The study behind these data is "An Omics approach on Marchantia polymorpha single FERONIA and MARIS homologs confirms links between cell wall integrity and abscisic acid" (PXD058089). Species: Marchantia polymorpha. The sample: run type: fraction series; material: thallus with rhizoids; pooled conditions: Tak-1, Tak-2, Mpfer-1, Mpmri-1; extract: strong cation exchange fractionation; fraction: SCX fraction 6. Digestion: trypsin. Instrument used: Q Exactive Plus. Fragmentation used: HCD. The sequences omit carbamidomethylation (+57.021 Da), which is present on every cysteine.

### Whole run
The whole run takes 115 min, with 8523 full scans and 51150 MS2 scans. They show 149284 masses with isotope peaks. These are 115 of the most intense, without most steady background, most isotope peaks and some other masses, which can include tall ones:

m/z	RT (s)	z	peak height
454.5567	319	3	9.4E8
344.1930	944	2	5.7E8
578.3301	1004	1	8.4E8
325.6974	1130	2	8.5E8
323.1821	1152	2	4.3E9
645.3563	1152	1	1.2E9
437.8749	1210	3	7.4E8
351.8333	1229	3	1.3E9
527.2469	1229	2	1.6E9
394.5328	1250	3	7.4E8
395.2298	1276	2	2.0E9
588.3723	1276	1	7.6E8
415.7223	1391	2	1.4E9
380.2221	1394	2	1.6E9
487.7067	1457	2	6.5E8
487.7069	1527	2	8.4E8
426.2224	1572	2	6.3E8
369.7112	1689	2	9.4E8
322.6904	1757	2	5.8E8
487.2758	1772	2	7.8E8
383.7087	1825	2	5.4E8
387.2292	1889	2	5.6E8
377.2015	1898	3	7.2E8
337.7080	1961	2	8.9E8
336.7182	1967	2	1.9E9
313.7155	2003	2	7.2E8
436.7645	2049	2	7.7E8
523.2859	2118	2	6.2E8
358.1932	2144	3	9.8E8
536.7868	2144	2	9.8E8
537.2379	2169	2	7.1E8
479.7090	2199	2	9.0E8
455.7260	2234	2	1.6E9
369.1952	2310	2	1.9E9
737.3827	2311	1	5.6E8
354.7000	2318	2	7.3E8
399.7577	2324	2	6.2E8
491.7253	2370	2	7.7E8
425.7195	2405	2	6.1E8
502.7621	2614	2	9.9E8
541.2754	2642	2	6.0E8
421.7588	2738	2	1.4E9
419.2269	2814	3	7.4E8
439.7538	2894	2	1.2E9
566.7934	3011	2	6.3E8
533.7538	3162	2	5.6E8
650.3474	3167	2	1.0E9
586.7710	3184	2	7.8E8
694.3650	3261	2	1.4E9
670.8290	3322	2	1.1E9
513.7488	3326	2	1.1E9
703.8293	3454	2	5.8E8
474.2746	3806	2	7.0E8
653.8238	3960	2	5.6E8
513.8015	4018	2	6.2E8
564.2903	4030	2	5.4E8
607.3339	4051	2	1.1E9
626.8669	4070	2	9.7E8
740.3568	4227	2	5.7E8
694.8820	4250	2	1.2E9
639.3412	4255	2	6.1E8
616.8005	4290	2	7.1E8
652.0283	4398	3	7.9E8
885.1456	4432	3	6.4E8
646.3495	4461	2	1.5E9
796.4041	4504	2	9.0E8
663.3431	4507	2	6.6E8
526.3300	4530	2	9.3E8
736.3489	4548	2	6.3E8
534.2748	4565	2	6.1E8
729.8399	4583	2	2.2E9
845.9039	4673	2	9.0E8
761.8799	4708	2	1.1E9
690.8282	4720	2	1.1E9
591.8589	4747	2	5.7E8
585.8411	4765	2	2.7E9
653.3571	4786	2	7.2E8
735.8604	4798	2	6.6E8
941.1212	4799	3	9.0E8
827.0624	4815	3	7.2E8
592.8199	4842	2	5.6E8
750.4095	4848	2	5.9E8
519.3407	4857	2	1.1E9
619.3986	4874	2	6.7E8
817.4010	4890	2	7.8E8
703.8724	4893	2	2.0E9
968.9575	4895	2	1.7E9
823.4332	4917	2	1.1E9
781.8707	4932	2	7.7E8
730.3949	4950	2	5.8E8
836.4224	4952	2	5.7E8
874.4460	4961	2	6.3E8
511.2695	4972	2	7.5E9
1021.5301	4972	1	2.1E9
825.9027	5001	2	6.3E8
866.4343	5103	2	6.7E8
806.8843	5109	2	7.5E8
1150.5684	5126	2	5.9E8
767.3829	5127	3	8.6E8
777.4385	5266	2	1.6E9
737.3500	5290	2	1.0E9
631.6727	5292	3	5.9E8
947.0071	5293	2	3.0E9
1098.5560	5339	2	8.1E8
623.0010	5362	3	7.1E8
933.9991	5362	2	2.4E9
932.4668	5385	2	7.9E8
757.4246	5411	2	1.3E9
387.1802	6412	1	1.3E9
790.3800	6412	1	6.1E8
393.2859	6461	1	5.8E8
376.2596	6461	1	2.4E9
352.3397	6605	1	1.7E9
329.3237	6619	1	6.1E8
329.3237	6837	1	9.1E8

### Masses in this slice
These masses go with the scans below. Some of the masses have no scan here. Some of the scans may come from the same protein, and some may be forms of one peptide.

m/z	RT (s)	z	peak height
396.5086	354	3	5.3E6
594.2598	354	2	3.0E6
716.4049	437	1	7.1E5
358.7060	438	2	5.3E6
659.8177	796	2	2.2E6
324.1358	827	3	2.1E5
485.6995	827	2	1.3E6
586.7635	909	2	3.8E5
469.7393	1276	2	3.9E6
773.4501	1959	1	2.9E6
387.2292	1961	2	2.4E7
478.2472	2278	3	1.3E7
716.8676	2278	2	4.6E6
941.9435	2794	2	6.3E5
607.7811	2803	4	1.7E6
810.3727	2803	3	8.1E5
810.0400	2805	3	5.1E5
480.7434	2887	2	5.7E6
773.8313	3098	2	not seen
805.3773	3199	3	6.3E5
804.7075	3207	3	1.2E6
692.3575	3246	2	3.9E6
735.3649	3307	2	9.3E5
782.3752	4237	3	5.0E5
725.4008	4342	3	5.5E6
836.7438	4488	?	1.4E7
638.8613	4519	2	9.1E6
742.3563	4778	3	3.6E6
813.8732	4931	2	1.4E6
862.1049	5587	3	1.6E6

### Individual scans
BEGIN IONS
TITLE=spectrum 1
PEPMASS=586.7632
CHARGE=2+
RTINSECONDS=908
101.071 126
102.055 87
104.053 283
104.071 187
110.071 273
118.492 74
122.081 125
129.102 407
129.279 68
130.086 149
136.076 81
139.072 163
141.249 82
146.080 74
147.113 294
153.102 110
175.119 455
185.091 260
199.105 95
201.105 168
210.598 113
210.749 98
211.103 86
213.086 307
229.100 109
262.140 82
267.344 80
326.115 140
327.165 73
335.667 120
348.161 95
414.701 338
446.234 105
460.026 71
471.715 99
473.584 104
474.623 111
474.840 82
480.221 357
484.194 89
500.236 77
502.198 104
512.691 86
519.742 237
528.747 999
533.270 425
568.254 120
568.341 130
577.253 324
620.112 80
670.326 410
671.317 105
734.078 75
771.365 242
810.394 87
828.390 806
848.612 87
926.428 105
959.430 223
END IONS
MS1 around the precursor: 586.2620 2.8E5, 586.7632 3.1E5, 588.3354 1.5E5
Ranked matches: {"DPMGTHSAAER with an M+1 precursor": "99%"}
Source protein: Transducin/WD40 repeat-like superfamily protein (Mp_6g18150, A0AAF6BT99)
Fragment assignments:
102.06 immonium E
104.05 immonium M
110.07 immonium H
175.12 y1
185.09 a2
201.11 internal-PM-CO
213.09 b2
229.10 internal-PM
326.12 b3-H2O
335.67 y6++
414.70 y8++
446.23 y4
471.72 y9-NH3++
480.22 y9++
502.20 b5
519.74 y10-H2O++
528.75 y10++
533.27 y5
577.25 p-H2O++
670.33 y6
771.37 y7
810.39 y8-H2O
828.39 y8
959.43 y9

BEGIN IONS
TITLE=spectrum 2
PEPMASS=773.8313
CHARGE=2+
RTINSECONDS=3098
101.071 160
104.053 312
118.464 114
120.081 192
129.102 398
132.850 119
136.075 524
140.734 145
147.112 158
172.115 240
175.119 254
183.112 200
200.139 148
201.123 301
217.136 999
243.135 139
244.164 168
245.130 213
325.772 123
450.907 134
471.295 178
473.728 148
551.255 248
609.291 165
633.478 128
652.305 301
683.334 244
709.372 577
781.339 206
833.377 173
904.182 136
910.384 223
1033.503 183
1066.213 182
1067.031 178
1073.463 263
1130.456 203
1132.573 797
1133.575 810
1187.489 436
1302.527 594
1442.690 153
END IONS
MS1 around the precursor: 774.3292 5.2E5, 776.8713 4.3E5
Ranked matches: {"MLDGGYEETGTMSR": "99%"}
Source protein: AAA+ ATPase domain-containing protein (AXG93_4003s1070, A0A176WBU5)
Fragment assignments:
104.05 immonium M
136.08 immonium Y
175.12 y1
217.14 a2
245.13 b2
551.26 y5
652.31 y6
781.34 y7
910.38 y8
1073.46 y9
1130.46 y10
1187.49 y11
1302.53 y12

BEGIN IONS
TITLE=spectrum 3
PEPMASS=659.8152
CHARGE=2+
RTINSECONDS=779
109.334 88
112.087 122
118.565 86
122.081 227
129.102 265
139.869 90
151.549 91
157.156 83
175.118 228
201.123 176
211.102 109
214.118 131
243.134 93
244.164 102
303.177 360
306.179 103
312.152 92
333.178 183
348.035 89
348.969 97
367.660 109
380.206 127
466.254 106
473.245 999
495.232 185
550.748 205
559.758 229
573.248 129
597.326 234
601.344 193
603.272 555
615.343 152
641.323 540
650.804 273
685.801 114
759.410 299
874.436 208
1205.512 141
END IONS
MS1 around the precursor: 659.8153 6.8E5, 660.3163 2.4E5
Ranked matches: {"LSEDDGTKPGSGR": "99%"}
Source protein: Transducin/WD40 repeat-like superfamily protein (Mp_6g18150, A0AAF6BT99)
Fragment assignments:
112.09 immonium R-NH3
175.12 y1
201.12 b2
312.15 b3-H2O
380.21 y8++
473.25 y5
495.23 y10++
550.75 y11-H2O++
559.76 y11++
601.34 y6
603.27 y12++
650.80 p-H2O++
759.41 y8
874.44 y9

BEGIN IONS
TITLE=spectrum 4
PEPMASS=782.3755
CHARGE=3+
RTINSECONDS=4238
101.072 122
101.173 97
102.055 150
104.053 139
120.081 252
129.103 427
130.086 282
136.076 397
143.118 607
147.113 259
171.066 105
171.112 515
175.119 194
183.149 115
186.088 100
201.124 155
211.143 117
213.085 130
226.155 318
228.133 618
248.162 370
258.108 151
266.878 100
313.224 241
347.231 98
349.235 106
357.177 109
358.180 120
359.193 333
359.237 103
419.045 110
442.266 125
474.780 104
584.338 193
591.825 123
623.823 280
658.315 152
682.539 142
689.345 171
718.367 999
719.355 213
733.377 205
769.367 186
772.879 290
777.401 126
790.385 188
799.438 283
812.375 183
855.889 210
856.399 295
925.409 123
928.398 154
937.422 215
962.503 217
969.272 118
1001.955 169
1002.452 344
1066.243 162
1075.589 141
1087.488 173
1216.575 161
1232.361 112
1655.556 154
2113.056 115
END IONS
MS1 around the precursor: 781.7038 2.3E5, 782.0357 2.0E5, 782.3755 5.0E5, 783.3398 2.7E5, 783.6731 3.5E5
Ranked matches: {"GLGLEYSSSGSDDLYGGTPKPDK with an M+2 precursor": "99%"}
Source protein: Uncharacterized protein (Mp_6g17130, A0AAF6BSX7)
Fragment assignments:
102.06 immonium E
129.10 y1-H2O
130.09 y1-NH3
136.08 immonium Y
143.12 a2
147.11 y1
171.11 b2
228.13 b3
359.19 y3
584.34 y5
799.44 y8
812.38 y16++
855.89 y17++
937.42 y18++
962.50 y9
1001.96 y19++
1002.45 y19++ 13C
1075.59 y10

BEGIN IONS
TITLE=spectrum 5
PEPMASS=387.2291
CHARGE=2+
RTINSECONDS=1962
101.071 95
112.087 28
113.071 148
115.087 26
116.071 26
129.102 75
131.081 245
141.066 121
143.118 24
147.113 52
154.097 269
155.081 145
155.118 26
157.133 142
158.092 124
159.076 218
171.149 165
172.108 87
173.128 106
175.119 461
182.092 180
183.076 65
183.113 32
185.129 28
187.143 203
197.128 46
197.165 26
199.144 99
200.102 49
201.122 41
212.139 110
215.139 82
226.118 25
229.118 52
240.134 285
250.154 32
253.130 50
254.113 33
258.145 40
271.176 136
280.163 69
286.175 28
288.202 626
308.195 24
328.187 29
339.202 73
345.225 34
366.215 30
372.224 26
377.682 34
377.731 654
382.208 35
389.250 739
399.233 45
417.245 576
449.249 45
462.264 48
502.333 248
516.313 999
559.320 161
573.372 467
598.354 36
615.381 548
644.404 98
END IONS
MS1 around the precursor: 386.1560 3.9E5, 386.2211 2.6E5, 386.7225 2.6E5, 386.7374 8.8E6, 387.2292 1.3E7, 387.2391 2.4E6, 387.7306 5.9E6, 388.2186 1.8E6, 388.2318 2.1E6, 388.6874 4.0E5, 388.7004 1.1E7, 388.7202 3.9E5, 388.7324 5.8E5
Ranked matches: {"GTVVEIR": "95%"}
Source protein: Transducin/WD40 repeat-like superfamily protein (Mp_6g18150, A0AAF6BT99)
Fragment assignments:
112.09 immonium R-NH3
131.08 a2
141.07 b2-H2O
158.09 y1-NH3
159.08 b2
171.15 internal-VV-CO
173.13 internal-TV-CO
175.12 y1
183.11 internal-TV-H2O
199.14 internal-VV
201.12 internal-TV
229.12 internal-VE
240.13 b3-H2O
258.15 b3
271.18 y2-NH3
288.20 y2
308.20 y5++
328.19 internal-VVE
339.20 b4-H2O
399.23 y3-H2O
417.25 y3
516.31 y4
598.35 y5-NH3
615.38 y5

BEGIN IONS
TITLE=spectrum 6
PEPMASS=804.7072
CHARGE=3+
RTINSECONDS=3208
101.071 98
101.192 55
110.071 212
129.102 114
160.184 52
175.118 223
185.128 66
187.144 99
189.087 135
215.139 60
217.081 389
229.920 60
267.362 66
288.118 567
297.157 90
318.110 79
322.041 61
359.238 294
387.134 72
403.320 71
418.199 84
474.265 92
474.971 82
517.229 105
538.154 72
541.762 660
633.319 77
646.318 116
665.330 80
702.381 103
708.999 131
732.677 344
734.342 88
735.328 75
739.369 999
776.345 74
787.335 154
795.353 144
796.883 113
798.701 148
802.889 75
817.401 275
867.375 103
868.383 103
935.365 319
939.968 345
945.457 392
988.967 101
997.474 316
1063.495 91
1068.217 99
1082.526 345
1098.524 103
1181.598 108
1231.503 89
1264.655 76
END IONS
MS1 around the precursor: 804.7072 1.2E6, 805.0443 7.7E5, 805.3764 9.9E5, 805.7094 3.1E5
Ranked matches: {"SEAMDGTKDPAQVHQDEVDALR": "99%"}
Source protein: Protein kinase domain-containing protein (Mp_5g22820, A0AAF6BL93)
Fragment assignments:
101.07 immonium Q
110.07 immonium H
175.12 y1
185.13 internal-AL
189.09 a2
217.08 b2
288.12 b3
297.16 internal-PAQ
318.11 internal-AMD
359.24 y3
474.27 y4
541.76 y9++
646.32 y11-H2O++
702.38 y6
709.00 y19+++
732.68 y20+++
739.37 y13++
796.88 y14++
798.70 p-H2O+++
817.40 y7
935.37 b9
939.97 y17++
945.46 y8
988.97 y18-NH3++
997.47 y18++
1082.53 y9
1098.52 y20++
1181.60 y10
1231.50 b12

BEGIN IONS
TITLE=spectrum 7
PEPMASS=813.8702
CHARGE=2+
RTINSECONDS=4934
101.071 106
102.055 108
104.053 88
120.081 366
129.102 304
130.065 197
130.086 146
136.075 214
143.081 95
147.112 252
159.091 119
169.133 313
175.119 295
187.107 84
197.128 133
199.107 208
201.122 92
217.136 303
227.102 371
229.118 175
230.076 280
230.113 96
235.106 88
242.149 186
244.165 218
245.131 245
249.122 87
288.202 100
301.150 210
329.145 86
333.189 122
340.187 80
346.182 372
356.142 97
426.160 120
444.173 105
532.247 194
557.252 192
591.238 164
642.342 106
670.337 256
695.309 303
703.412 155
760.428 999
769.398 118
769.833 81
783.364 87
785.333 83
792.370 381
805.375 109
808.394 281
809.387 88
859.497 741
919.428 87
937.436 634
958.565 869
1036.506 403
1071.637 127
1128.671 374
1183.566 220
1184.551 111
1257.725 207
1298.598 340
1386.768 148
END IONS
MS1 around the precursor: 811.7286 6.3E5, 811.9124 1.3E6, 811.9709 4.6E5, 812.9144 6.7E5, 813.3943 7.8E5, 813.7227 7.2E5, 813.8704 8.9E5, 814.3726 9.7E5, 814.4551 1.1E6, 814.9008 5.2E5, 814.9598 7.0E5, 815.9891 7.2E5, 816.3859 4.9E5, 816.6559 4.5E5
Ranked matches: {"GGDVDFVELYADGGGR": "99%"}
Source protein: Transducin/WD40 repeat-like superfamily protein (Mp_6g18150, A0AAF6BT99)
Fragment assignments:
102.06 immonium E
120.08 immonium F
136.08 immonium Y
175.12 y1
230.08 b3
301.15 a4
329.15 b4
346.18 y4
426.16 b5-H2O
444.17 b5
532.25 y6
591.24 b6
695.31 y7
808.39 y8
919.43 y9-H2O
937.44 y9
1036.51 y10
1183.57 y11
1298.60 y12

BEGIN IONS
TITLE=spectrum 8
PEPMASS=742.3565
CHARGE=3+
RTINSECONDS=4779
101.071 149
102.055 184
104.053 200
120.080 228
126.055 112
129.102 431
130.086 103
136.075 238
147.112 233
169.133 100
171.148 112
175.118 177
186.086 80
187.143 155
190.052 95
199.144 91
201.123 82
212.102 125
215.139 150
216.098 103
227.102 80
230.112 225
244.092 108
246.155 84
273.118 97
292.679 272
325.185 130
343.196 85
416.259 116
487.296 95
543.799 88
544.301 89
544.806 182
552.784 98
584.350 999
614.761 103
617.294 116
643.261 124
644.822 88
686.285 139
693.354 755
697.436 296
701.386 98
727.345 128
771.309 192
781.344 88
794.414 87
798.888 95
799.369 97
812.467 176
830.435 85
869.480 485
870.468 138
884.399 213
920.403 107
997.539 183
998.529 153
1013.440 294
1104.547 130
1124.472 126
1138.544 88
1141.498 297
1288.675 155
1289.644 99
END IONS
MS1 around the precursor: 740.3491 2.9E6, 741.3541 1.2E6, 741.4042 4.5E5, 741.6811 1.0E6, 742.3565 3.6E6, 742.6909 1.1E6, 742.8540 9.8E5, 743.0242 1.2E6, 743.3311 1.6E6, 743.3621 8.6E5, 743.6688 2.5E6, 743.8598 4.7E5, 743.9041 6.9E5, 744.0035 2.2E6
Ranked matches: {"KFS(ph)SGVLEENGGAGDLPAGLAR": "50%", "KFSS(ph)GVLEENGGAGDLPAGLAR": "45%"}
Source protein: Transducin/WD40 repeat-like superfamily protein (Mp_6g18150, A0AAF6BT99)
Fragment assignments for the leading candidate:
102.06 immonium E
120.08 immonium F
175.12 y1
186.09 internal-GGA
244.09 internal-AGD
246.16 y2
292.68 y6++
416.26 y4
487.30 y5
584.35 y6
614.76 b11++
686.29 b6
697.44 y7
701.39 b7-H3PO4
799.37 b7
812.47 y8
830.44 b8-H3PO4
869.48 y9
997.54 y11

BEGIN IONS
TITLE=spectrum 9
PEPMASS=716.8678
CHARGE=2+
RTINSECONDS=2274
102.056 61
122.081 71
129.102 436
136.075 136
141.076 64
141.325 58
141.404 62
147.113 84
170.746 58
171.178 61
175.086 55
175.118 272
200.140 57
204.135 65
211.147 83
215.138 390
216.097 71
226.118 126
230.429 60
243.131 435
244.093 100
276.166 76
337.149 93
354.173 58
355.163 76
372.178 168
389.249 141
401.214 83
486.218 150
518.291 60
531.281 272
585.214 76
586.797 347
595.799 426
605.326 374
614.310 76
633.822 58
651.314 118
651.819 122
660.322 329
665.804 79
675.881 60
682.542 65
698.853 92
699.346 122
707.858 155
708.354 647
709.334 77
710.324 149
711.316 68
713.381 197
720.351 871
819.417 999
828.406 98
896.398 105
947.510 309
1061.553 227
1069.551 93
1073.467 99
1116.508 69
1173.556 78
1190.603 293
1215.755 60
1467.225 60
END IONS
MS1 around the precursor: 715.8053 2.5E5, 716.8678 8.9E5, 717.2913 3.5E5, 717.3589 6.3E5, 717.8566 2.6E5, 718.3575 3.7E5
Ranked matches: {"LEENKVDSELTR": "99%"}
Source protein: Transducin/WD40 repeat-like superfamily protein (Mp_6g18150, A0AAF6BT99)
Fragment assignments:
102.06 immonium E
175.12 y1
215.14 a2
216.10 internal-EN-CO
243.13 b2
244.09 internal-EN
276.17 y2
372.18 b3
389.25 y3
486.22 b4
518.29 y4
531.28 y9++
586.80 y10-H2O++
595.80 y10++
605.33 y5
614.31 b5
651.31 y11-H2O++
651.82 y11-H2O++ 13C
660.32 y11++
707.86 p-H2O++
708.35 p-NH3++
713.38 b6
720.35 y6
819.42 y7
828.41 b7
947.51 y8
1061.55 y9
1173.56 y10-NH3
1190.60 y10

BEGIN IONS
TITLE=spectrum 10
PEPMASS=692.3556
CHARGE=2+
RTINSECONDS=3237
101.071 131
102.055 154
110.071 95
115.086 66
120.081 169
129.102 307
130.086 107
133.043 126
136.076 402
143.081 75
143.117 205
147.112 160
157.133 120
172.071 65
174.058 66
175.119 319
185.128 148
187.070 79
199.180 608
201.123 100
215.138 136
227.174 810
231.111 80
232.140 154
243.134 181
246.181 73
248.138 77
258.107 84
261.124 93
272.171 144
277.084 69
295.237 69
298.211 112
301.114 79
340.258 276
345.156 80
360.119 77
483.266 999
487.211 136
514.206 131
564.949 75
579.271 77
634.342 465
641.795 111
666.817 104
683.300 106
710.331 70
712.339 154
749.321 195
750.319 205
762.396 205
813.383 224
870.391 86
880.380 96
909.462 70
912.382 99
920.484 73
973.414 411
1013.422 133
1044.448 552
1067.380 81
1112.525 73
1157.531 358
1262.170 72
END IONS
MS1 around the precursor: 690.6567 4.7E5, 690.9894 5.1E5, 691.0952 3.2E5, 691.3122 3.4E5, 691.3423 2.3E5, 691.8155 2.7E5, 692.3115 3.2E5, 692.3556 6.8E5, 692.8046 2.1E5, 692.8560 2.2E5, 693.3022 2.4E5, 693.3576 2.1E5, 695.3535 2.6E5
Ranked matches: {"LLLACTNDPNPR": "99%"}
Source protein: Transducin/WD40 repeat-like superfamily protein (Mp_6g18150, A0AAF6BT99)
Fragment assignments:
133.04 immonium C(cam)
157.13 internal-LA-CO
175.12 y1
185.13 internal-LA
199.18 a2
227.17 b2
272.17 y2
298.21 internal-LLA
340.26 b3
345.16 internal-LAC
483.27 y4
487.21 y8++
579.27 y10++
712.34 y6
813.38 y7
973.41 y8
1044.45 y9
1157.53 y10

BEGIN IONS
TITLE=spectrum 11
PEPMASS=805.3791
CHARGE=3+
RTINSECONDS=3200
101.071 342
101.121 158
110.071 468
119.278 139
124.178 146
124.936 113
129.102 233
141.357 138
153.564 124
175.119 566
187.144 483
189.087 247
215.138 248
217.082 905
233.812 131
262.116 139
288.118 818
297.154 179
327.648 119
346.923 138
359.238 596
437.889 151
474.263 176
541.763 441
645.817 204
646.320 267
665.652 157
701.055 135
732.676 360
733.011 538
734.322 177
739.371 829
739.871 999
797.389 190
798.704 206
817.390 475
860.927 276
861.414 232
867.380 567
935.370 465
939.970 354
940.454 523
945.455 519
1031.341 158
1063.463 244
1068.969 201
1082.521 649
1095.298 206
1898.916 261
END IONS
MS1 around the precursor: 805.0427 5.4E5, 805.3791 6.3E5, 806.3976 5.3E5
Ranked matches: {"SEAMDGTKDPAQVHQDEVDALR with an M+2 precursor": "99%"}
Source protein: Protein kinase domain-containing protein (Mp_5g22820, A0AAF6BL93)
Fragment assignments:
101.07 immonium Q
110.07 immonium H
175.12 y1
189.09 a2
217.08 b2
288.12 b3
297.15 internal-PAQ
359.24 y3
474.26 y4
541.76 y9++
646.32 y11-H2O++
732.68 y20+++
733.01 y20+++ 13C
734.32 b14++
739.37 y13++
739.87 y13++ 13C
798.70 p-H2O+++
817.39 y7
860.93 y15++
935.37 b9
939.97 y17++
945.46 y8
1082.52 y9

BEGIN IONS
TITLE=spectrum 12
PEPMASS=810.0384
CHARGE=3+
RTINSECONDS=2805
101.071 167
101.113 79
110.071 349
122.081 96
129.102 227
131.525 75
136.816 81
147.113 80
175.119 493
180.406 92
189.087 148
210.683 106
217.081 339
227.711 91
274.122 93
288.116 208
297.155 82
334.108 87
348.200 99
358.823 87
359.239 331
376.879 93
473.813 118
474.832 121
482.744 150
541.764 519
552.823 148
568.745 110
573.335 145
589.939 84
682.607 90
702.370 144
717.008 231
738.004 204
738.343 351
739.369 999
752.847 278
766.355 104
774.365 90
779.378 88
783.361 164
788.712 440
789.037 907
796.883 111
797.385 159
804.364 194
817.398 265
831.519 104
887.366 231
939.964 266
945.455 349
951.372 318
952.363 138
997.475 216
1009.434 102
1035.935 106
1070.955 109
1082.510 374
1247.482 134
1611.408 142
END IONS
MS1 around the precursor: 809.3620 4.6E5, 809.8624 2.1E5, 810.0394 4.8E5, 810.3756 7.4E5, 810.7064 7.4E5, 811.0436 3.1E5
Relative to scan 6, this peptide measures about 15.99 Da heavier. Shared peaks include that scan's y7, y8, y9, y9++, y13++, y14++, y17++ and y18++. Shifted by that mass: scan 6's b9 to 951.37.
Ranked matches: {"SEAM(ox)DGTKDPAQVHQDEVDALR": "99%"}
Source protein: Protein kinase domain-containing protein (Mp_5g22820, A0AAF6BL93)
Fragment assignments:
101.07 immonium Q
110.07 immonium H
175.12 y1
189.09 a2
217.08 b2
288.12 b3
297.16 internal-PAQ
359.24 y3
541.76 y9++
573.34 y5
702.37 y6
739.37 y13++
796.88 y14++
797.39 y14++ 13C
804.36 p-NH3+++
817.40 y7
887.37 b9-CH4SO
939.96 y17++
945.46 y8
951.37 b9
997.48 y18++
1070.96 b20++
1082.51 y9

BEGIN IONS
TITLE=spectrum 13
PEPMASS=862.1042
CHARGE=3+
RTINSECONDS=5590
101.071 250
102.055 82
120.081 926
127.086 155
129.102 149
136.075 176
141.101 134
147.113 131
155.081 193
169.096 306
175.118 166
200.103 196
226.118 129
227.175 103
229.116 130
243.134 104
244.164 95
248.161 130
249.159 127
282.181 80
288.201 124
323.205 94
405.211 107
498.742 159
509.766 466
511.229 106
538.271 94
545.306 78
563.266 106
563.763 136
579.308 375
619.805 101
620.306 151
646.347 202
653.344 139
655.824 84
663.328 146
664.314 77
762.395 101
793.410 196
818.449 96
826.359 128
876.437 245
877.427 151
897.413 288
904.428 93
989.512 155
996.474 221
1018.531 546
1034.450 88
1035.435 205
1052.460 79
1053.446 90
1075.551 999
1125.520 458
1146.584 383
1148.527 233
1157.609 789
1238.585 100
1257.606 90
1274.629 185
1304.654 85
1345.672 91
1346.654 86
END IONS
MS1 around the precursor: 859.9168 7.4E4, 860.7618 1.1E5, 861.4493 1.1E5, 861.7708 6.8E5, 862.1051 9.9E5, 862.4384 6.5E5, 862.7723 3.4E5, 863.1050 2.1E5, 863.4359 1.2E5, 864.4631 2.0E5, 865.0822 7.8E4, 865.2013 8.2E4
Ranked matches: {"GPPVCSDLAVELAQAGPQFTQELR with an M+1 precursor": "99%"}
Source protein: Transducin/WD40 repeat-like superfamily protein (Mp_6g18150, A0AAF6BT99)
Fragment assignments:
101.07 immonium Q
102.06 immonium E
120.08 immonium F
127.09 a2
155.08 b2
175.12 y1
200.10 internal-AQ
226.12 internal-PQ
229.12 internal-DL
243.13 internal-EL
288.20 y2
509.77 y8++
511.23 b5
538.27 y9++
545.31 y4
646.35 y5
793.41 y6
826.36 b8
897.41 b9
996.47 b10
1018.53 y8
1075.55 y9
1125.52 b11
1146.58 y10
1238.59 b12
1257.61 y11-NH3
1274.63 y11
1345.67 y12

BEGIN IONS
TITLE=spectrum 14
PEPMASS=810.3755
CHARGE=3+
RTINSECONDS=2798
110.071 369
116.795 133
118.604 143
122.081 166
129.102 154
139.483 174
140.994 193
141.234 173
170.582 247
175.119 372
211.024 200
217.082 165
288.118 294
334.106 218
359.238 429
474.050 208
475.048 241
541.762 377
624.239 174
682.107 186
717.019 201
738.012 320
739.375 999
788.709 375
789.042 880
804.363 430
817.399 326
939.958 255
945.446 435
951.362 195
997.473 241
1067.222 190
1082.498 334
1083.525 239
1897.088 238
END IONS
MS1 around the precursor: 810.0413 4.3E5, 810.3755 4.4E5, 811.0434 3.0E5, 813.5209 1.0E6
Ranked matches: {"SEAM(ox)DGTKDPAQVHQDEVDALR with an M+1 precursor": "90%"}
Source protein: Protein kinase domain-containing protein (Mp_5g22820, A0AAF6BL93)
Fragment assignments:
110.07 immonium H
175.12 y1
217.08 b2
288.12 b3
334.11 internal-AM(ox)D
359.24 y3
541.76 y9++
738.01 y20+++
739.38 y13++
804.36 p-NH3+++
817.40 y7
939.96 y17++
945.45 y8
951.36 b9
997.47 y18++
1082.50 y9

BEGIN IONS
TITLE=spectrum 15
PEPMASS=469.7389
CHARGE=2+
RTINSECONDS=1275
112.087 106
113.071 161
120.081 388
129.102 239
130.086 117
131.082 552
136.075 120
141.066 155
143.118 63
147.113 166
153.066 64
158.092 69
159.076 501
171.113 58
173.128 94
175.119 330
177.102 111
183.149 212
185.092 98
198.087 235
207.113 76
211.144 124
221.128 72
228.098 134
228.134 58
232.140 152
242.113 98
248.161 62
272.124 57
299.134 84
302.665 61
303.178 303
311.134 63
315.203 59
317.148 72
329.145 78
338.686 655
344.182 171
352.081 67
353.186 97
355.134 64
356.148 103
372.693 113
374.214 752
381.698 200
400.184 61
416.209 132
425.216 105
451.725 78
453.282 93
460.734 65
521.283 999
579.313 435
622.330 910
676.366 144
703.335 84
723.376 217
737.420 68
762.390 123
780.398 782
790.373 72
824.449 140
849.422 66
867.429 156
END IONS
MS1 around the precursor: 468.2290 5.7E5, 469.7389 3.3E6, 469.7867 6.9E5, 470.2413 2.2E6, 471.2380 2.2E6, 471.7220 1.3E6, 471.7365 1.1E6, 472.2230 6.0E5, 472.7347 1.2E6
Ranked matches: {"ASGTTFAAGR": "99%"}
Source protein: Uncharacterized protein (Mp_6g17130, A0AAF6BSX7)
Fragment assignments:
112.09 immonium R-NH3
120.08 immonium F
131.08 a2
141.07 b2-H2O
158.09 y1-NH3
159.08 b2
175.12 y1
198.09 b3-H2O
232.14 y2
299.13 b4-H2O
302.67 y6-H2O++
303.18 y3
317.15 b4
353.19 y7-H2O++
374.21 y4
381.70 y8-H2O++
400.18 b5-H2O
425.22 y9-H2O++
460.73 p-H2O++
521.28 y5
622.33 y6
723.38 y7
762.39 y8-H2O
780.40 y8
849.42 y9-H2O
867.43 y9

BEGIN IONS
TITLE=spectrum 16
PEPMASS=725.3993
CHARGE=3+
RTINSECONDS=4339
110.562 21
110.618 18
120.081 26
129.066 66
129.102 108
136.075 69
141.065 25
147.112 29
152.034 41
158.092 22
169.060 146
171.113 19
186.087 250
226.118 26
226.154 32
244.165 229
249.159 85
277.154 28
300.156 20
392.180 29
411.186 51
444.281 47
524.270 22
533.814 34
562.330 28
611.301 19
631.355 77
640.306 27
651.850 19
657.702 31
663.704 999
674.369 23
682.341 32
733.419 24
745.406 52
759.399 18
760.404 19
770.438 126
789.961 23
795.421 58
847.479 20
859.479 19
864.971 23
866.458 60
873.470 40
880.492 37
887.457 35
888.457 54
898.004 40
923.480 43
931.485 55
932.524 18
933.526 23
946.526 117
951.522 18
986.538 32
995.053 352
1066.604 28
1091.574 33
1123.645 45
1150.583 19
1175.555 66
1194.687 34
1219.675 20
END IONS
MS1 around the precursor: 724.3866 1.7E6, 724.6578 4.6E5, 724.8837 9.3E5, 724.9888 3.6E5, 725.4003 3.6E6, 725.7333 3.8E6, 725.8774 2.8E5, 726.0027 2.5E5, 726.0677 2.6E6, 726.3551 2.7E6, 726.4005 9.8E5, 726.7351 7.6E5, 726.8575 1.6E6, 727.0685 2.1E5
Ranked matches: {"GQPPTDLSALAGPAKPQSTLPK": "98%"}
Source protein: Transducin/WD40 repeat-like superfamily protein (Mp_6g18150, A0AAF6BT99)
Fragment assignments:
129.10 y1-H2O
147.11 y1
158.09 a2
169.06 b2-NH3
186.09 b2
226.12 internal-AGP
226.15 y2-H2O
244.17 y2
411.19 internal-PPTD
524.27 internal-PPTDL
533.81 y10++
562.33 y11++
611.30 internal-PPTDLS
631.36 y19+++
663.70 y20+++
733.42 y15++
770.44 y7
789.96 y16++
847.48 y17++
898.00 y18++
946.53 y19++
986.54 y20-NH3++
995.05 y20++
1123.65 y11
1194.69 y12

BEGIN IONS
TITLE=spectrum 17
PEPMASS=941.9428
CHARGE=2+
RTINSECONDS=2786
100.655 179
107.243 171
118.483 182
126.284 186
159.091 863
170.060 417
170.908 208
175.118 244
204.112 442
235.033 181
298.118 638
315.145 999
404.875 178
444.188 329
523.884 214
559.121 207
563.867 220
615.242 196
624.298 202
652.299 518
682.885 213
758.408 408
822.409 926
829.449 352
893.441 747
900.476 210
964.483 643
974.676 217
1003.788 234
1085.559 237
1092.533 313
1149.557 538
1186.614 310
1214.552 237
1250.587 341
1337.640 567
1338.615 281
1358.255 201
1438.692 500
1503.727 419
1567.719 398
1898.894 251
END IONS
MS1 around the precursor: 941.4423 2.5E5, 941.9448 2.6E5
Ranked matches: {"WQETSTGQAAGIM(ox)TTQR with an M+1 precursor": "99%"}
Source protein: Transducin/WD40 repeat-like superfamily protein (Mp_6g18150, A0AAF6BT99)
Fragment assignments:
159.09 immonium W
175.12 y1
298.12 b2-NH3
315.15 b2
444.19 b3
615.24 b5-NH3
652.30 y5
758.41 y7-CH4SO
822.41 y7
829.45 y8-CH4SO
893.44 y8
964.48 y9
1085.56 y11-CH4SO
1092.53 y10
1149.56 y11
1186.61 y12-CH4SO
1250.59 y12
1337.64 y13
1438.69 y14
1503.73 y15-CH4SO
1567.72 y15

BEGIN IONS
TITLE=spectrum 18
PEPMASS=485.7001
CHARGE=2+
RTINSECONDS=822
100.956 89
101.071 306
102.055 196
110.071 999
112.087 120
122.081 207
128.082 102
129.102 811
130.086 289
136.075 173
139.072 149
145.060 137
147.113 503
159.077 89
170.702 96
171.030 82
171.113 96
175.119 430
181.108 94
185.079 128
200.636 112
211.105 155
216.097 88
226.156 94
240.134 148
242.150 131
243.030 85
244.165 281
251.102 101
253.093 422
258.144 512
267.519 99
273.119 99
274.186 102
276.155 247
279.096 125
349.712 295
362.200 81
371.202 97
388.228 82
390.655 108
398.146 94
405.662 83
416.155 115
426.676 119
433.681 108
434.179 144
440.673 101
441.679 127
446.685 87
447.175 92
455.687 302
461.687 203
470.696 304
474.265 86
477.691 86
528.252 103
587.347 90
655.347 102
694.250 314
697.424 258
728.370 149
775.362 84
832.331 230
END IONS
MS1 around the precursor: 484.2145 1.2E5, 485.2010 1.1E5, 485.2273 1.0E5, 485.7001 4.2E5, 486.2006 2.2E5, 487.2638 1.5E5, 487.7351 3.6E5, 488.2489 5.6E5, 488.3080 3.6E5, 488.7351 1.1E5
Ranked matches: {"HDYYDEK with an M+1 precursor": "90%"}
Source protein: Protein kinase domain-containing protein (Mp_5g22820, A0AAF6BL93)
Fragment assignments:
102.06 immonium E
110.07 immonium H
129.10 y1-H2O
130.09 y1-NH3
136.08 immonium Y
147.11 y1
253.09 b2
258.14 y2-H2O
276.16 y2
398.15 b3-H2O
416.16 b3
694.25 b5
832.33 y6

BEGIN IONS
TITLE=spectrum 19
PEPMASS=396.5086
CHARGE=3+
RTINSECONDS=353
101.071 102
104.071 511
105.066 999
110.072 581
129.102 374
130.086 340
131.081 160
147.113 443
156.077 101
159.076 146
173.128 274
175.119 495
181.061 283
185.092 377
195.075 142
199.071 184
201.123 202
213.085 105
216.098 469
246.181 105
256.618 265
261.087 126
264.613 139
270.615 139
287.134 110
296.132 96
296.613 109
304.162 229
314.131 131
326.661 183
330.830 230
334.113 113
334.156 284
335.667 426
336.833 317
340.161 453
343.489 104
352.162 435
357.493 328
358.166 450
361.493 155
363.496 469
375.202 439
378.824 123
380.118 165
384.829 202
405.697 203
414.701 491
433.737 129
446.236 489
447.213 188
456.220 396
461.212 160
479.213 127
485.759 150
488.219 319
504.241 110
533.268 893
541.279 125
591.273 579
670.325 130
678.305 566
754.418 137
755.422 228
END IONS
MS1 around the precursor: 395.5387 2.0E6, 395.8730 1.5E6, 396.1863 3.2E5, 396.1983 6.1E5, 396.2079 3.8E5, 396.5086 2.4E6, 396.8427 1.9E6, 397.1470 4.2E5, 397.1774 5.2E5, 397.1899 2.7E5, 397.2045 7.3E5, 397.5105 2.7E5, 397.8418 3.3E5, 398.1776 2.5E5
Ranked matches: {"DPM(ox)GTHSAAER": "99%"}
Source protein: Transducin/WD40 repeat-like superfamily protein (Mp_6g18150, A0AAF6BT99)
Fragment assignments:
110.07 immonium H
175.12 y1
185.09 a2
195.08 b2-H2O
213.09 b2
287.13 y2-NH3
304.16 y2
326.66 y6-H2O++
335.67 y6++
358.17 y10+++
375.20 y3
405.70 y8-H2O++
414.70 y8++
446.24 y4
456.22 y9-CH4SO++
479.21 y9-H2O++
488.22 y9++
533.27 y5
670.33 y6

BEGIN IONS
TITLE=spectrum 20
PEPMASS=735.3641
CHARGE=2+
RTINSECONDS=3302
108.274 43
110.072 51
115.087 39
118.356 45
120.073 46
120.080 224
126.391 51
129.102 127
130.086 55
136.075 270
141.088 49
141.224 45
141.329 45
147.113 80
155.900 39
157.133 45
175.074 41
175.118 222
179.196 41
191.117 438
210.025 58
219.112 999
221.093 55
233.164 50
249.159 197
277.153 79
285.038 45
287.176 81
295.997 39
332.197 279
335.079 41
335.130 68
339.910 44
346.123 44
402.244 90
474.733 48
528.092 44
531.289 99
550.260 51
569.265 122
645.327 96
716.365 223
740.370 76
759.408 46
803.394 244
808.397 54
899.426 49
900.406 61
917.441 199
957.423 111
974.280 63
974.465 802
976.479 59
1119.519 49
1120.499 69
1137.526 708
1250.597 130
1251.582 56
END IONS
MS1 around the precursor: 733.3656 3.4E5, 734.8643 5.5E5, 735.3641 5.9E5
Ranked matches: {"AFLYGNSANEQVR with an M+1 precursor": "99%"}
Source protein: Transducin/WD40 repeat-like superfamily protein (Mp_6g18150, A0AAF6BT99)
Fragment assignments:
120.08 immonium F
136.08 immonium Y
175.12 y1
191.12 a2
219.11 b2
221.09 internal-YG
249.16 internal-LY-CO
277.15 internal-LY
332.20 b3
402.24 y3
531.29 y4
569.27 y10++
645.33 y5
716.37 y6
803.39 y7
899.43 y8-H2O
900.41 y8-NH3
917.44 y8
957.42 y9-NH3
974.47 y9
1119.52 y10-H2O
1120.50 y10-NH3
1137.53 y10
1250.60 y11

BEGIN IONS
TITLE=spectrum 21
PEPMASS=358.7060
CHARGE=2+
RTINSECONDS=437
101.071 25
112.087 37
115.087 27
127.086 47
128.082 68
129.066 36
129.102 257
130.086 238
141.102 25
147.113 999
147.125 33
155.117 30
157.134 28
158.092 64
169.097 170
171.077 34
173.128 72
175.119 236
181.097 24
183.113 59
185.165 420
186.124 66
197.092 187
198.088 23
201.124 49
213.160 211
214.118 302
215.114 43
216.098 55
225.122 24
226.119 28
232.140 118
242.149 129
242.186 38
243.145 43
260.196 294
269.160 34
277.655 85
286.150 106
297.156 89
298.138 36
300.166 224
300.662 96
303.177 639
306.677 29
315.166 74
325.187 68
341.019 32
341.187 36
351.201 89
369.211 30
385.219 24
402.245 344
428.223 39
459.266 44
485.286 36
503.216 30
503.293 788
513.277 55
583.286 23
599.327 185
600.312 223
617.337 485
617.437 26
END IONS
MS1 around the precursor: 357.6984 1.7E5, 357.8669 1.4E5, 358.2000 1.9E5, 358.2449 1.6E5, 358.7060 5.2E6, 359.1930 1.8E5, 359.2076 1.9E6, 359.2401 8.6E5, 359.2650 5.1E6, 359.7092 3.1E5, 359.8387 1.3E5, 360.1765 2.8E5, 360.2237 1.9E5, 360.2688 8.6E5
Ranked matches: {"VNTVAGR": "99%"}
Source protein: Transducin/WD40 repeat-like superfamily protein (Mp_6g18150, A0AAF6BT99)
Fragment assignments:
101.07 internal-AG-CO
112.09 immonium R-NH3
129.07 internal-AG
158.09 y1-NH3
173.13 internal-TV-CO
175.12 y1
183.11 internal-TV-H2O
186.12 a2
197.09 b2-NH3
198.09 internal-NT-H2O
201.12 internal-TV
214.12 b2
215.11 y2-NH3
216.10 internal-NT
232.14 y2
243.15 y5-H2O++
286.15 y3-NH3
297.16 b3-H2O
298.14 b3-NH3
300.17 y6-H2O++
303.18 y3
315.17 b3
385.22 y4-NH3
402.25 y4
485.29 y5-H2O
503.29 y5
599.33 y6-H2O
600.31 y6-NH3
617.34 y6

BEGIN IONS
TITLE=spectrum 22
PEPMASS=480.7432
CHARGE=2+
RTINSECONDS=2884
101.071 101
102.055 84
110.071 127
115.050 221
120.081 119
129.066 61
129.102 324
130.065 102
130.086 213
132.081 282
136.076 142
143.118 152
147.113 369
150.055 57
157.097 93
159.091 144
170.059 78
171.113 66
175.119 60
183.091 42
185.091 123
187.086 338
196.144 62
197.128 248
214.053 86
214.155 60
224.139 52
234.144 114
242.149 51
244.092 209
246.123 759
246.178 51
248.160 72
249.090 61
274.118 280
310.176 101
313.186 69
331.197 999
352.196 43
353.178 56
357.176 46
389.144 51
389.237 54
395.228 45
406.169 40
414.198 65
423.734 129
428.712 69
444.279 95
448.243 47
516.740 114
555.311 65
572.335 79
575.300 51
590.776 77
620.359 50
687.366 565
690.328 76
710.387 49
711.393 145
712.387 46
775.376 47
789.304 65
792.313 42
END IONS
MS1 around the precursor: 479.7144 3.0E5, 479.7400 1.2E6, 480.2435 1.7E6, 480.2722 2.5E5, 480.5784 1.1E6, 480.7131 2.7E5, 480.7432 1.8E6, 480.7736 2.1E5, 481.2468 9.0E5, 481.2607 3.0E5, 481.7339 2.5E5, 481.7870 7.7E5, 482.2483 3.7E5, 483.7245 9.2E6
Ranked matches: {"SWDQIPSK": "99%"}
Source protein: Protein kinase domain-containing protein (Mp_5g22820, A0AAF6BL93)
Fragment assignments:
101.07 immonium Q
129.10 y1-H2O
130.09 y1-NH3
147.11 y1
157.10 internal-PS-CO
159.09 immonium W
185.09 internal-PS
214.16 internal-QI-CO
234.14 y2
242.15 internal-QI
244.09 internal-DQ
246.12 a2
274.12 b2
313.19 y3-H2O
331.20 y3
357.18 internal-DQI
389.14 b3
428.71 y7-NH3++
444.28 y4
555.31 y5-NH3
572.34 y5
687.37 y6

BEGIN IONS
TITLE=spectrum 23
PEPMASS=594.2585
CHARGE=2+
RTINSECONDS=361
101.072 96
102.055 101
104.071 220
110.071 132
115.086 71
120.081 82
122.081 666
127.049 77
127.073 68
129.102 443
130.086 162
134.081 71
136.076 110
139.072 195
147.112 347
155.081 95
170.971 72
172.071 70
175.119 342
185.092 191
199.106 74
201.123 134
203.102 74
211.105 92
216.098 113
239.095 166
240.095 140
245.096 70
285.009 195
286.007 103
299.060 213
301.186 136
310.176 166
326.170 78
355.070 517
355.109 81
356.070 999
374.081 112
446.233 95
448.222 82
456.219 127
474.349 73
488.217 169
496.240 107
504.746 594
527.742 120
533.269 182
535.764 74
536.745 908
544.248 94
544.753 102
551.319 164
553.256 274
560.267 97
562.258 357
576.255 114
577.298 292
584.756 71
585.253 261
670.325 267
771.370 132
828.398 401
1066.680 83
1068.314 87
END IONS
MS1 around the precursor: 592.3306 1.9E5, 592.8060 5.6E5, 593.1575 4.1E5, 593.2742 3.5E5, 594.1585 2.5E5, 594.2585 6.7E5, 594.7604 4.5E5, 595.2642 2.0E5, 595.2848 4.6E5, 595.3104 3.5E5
Same neutral mass as scan 19, in a different charge state and at about the same time. Shared peaks include scan 19's y1, y4, y5, y6 and y9++.
Ranked matches: {"DPM(ox)GTHSAAER": "99%"}
Source protein: Transducin/WD40 repeat-like superfamily protein (Mp_6g18150, A0AAF6BT99)
Fragment assignments:
102.06 immonium E
110.07 immonium H
175.12 y1
185.09 a2
446.23 y4
456.22 y9-CH4SO++
488.22 y9++
504.75 y10-CH4SO++
527.74 y10-H2O++
533.27 y5
536.75 y10++
562.26 p-CH4SO++
585.25 p-H2O++
670.33 y6
771.37 y7
828.40 y8

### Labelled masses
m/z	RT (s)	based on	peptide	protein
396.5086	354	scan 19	DPM(ox)GTHSAAER	Transducin/WD40 repeat-like superfamily protein (A0AAF6BT99)
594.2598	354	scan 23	DPM(ox)GTHSAAER	Transducin/WD40 repeat-like superfamily protein (A0AAF6BT99)
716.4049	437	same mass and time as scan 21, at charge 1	VNTVAGR	Transducin/WD40 repeat-like superfamily protein (A0AAF6BT99)
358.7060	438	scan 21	VNTVAGR	Transducin/WD40 repeat-like superfamily protein (A0AAF6BT99)
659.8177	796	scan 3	LSEDDGTKPGSGR	Transducin/WD40 repeat-like superfamily protein (A0AAF6BT99)
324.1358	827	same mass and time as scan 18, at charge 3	HDYYDEK with an M+1 precursor	Protein kinase domain-containing protein (A0AAF6BL93)
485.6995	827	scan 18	HDYYDEK with an M+1 precursor	Protein kinase domain-containing protein (A0AAF6BL93)
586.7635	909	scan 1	DPMGTHSAAER with an M+1 precursor	Transducin/WD40 repeat-like superfamily protein (A0AAF6BT99)
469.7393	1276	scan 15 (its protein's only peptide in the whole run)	ASGTTFAAGR	Uncharacterized protein (A0AAF6BSX7) (rests on one peptide)
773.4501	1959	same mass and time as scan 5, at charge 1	GTVVEIR	Transducin/WD40 repeat-like superfamily protein (A0AAF6BT99)
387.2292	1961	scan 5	GTVVEIR	Transducin/WD40 repeat-like superfamily protein (A0AAF6BT99)
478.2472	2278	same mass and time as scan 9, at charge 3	LEENKVDSELTR	Transducin/WD40 repeat-like superfamily protein (A0AAF6BT99)
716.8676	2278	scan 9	LEENKVDSELTR	Transducin/WD40 repeat-like superfamily protein (A0AAF6BT99)
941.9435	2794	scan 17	WQETSTGQAAGIM(ox)TTQR with an M+1 precursor	Transducin/WD40 repeat-like superfamily protein (A0AAF6BT99)
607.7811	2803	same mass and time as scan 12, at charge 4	SEAM(ox)DGTKDPAQVHQDEVDALR	Protein kinase domain-containing protein (A0AAF6BL93)
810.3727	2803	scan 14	SEAM(ox)DGTKDPAQVHQDEVDALR with an M+1 precursor	Protein kinase domain-containing protein (A0AAF6BL93)
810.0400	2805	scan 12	SEAM(ox)DGTKDPAQVHQDEVDALR	Protein kinase domain-containing protein (A0AAF6BL93)
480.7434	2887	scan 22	SWDQIPSK	Protein kinase domain-containing protein (A0AAF6BL93)
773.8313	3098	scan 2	MLDGGYEETGTMSR	AAA+ ATPase domain-containing protein (A0A176WBU5)
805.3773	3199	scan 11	SEAMDGTKDPAQVHQDEVDALR with an M+2 precursor	Protein kinase domain-containing protein (A0AAF6BL93)
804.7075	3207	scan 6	SEAMDGTKDPAQVHQDEVDALR	Protein kinase domain-containing protein (A0AAF6BL93)
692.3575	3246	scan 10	LLLACTNDPNPR	Transducin/WD40 repeat-like superfamily protein (A0AAF6BT99)
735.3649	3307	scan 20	AFLYGNSANEQVR with an M+1 precursor	Transducin/WD40 repeat-like superfamily protein (A0AAF6BT99)
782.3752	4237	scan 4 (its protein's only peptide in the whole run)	GLGLEYSSSGSDDLYGGTPKPDK with an M+2 precursor	Uncharacterized protein (A0AAF6BSX7) (rests on one peptide)
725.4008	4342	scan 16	GQPPTDLSALAGPAKPQSTLPK	Transducin/WD40 repeat-like superfamily protein (A0AAF6BT99)
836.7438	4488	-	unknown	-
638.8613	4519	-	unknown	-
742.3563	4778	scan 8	KFS(ph)SGVLEENGGAGDLPAGLAR (site uncertain)	Transducin/WD40 repeat-like superfamily protein (A0AAF6BT99)
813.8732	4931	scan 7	GGDVDFVELYADGGGR	Transducin/WD40 repeat-like superfamily protein (A0AAF6BT99)
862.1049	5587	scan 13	GPPVCSDLAVELAQAGPQFTQELR with an M+1 precursor	Transducin/WD40 repeat-like superfamily protein (A0AAF6BT99)

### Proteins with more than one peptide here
- Scans 1, 3, 5, 7, 8, 9, 10, 13, 16, 17, 19, 20, 21 and 23: 12 peptides of Transducin/WD40 repeat-like superfamily protein (Mp_6g18150, A0AAF6BT99). These scans cover residues 18-33, 484-496, 610-627, 797-813, 886-897, 959-982, 1071-1082, 1171-1177, 1184-1205, 1213-1225 and 1487-1508 of its 1736 residues.
- Scans 4 and 15: 2 peptides of Uncharacterized protein (Mp_6g17130, A0AAF6BSX7). These scans cover residues 460-469 and 888-910 of its 1132 residues.
- Scans 6, 11, 12, 14, 18 and 22: 3 peptides of Protein kinase domain-containing protein (Mp_5g22820, A0AAF6BL93). These scans cover residues 11-32, 317-323 and 381-388 of its 451 residues.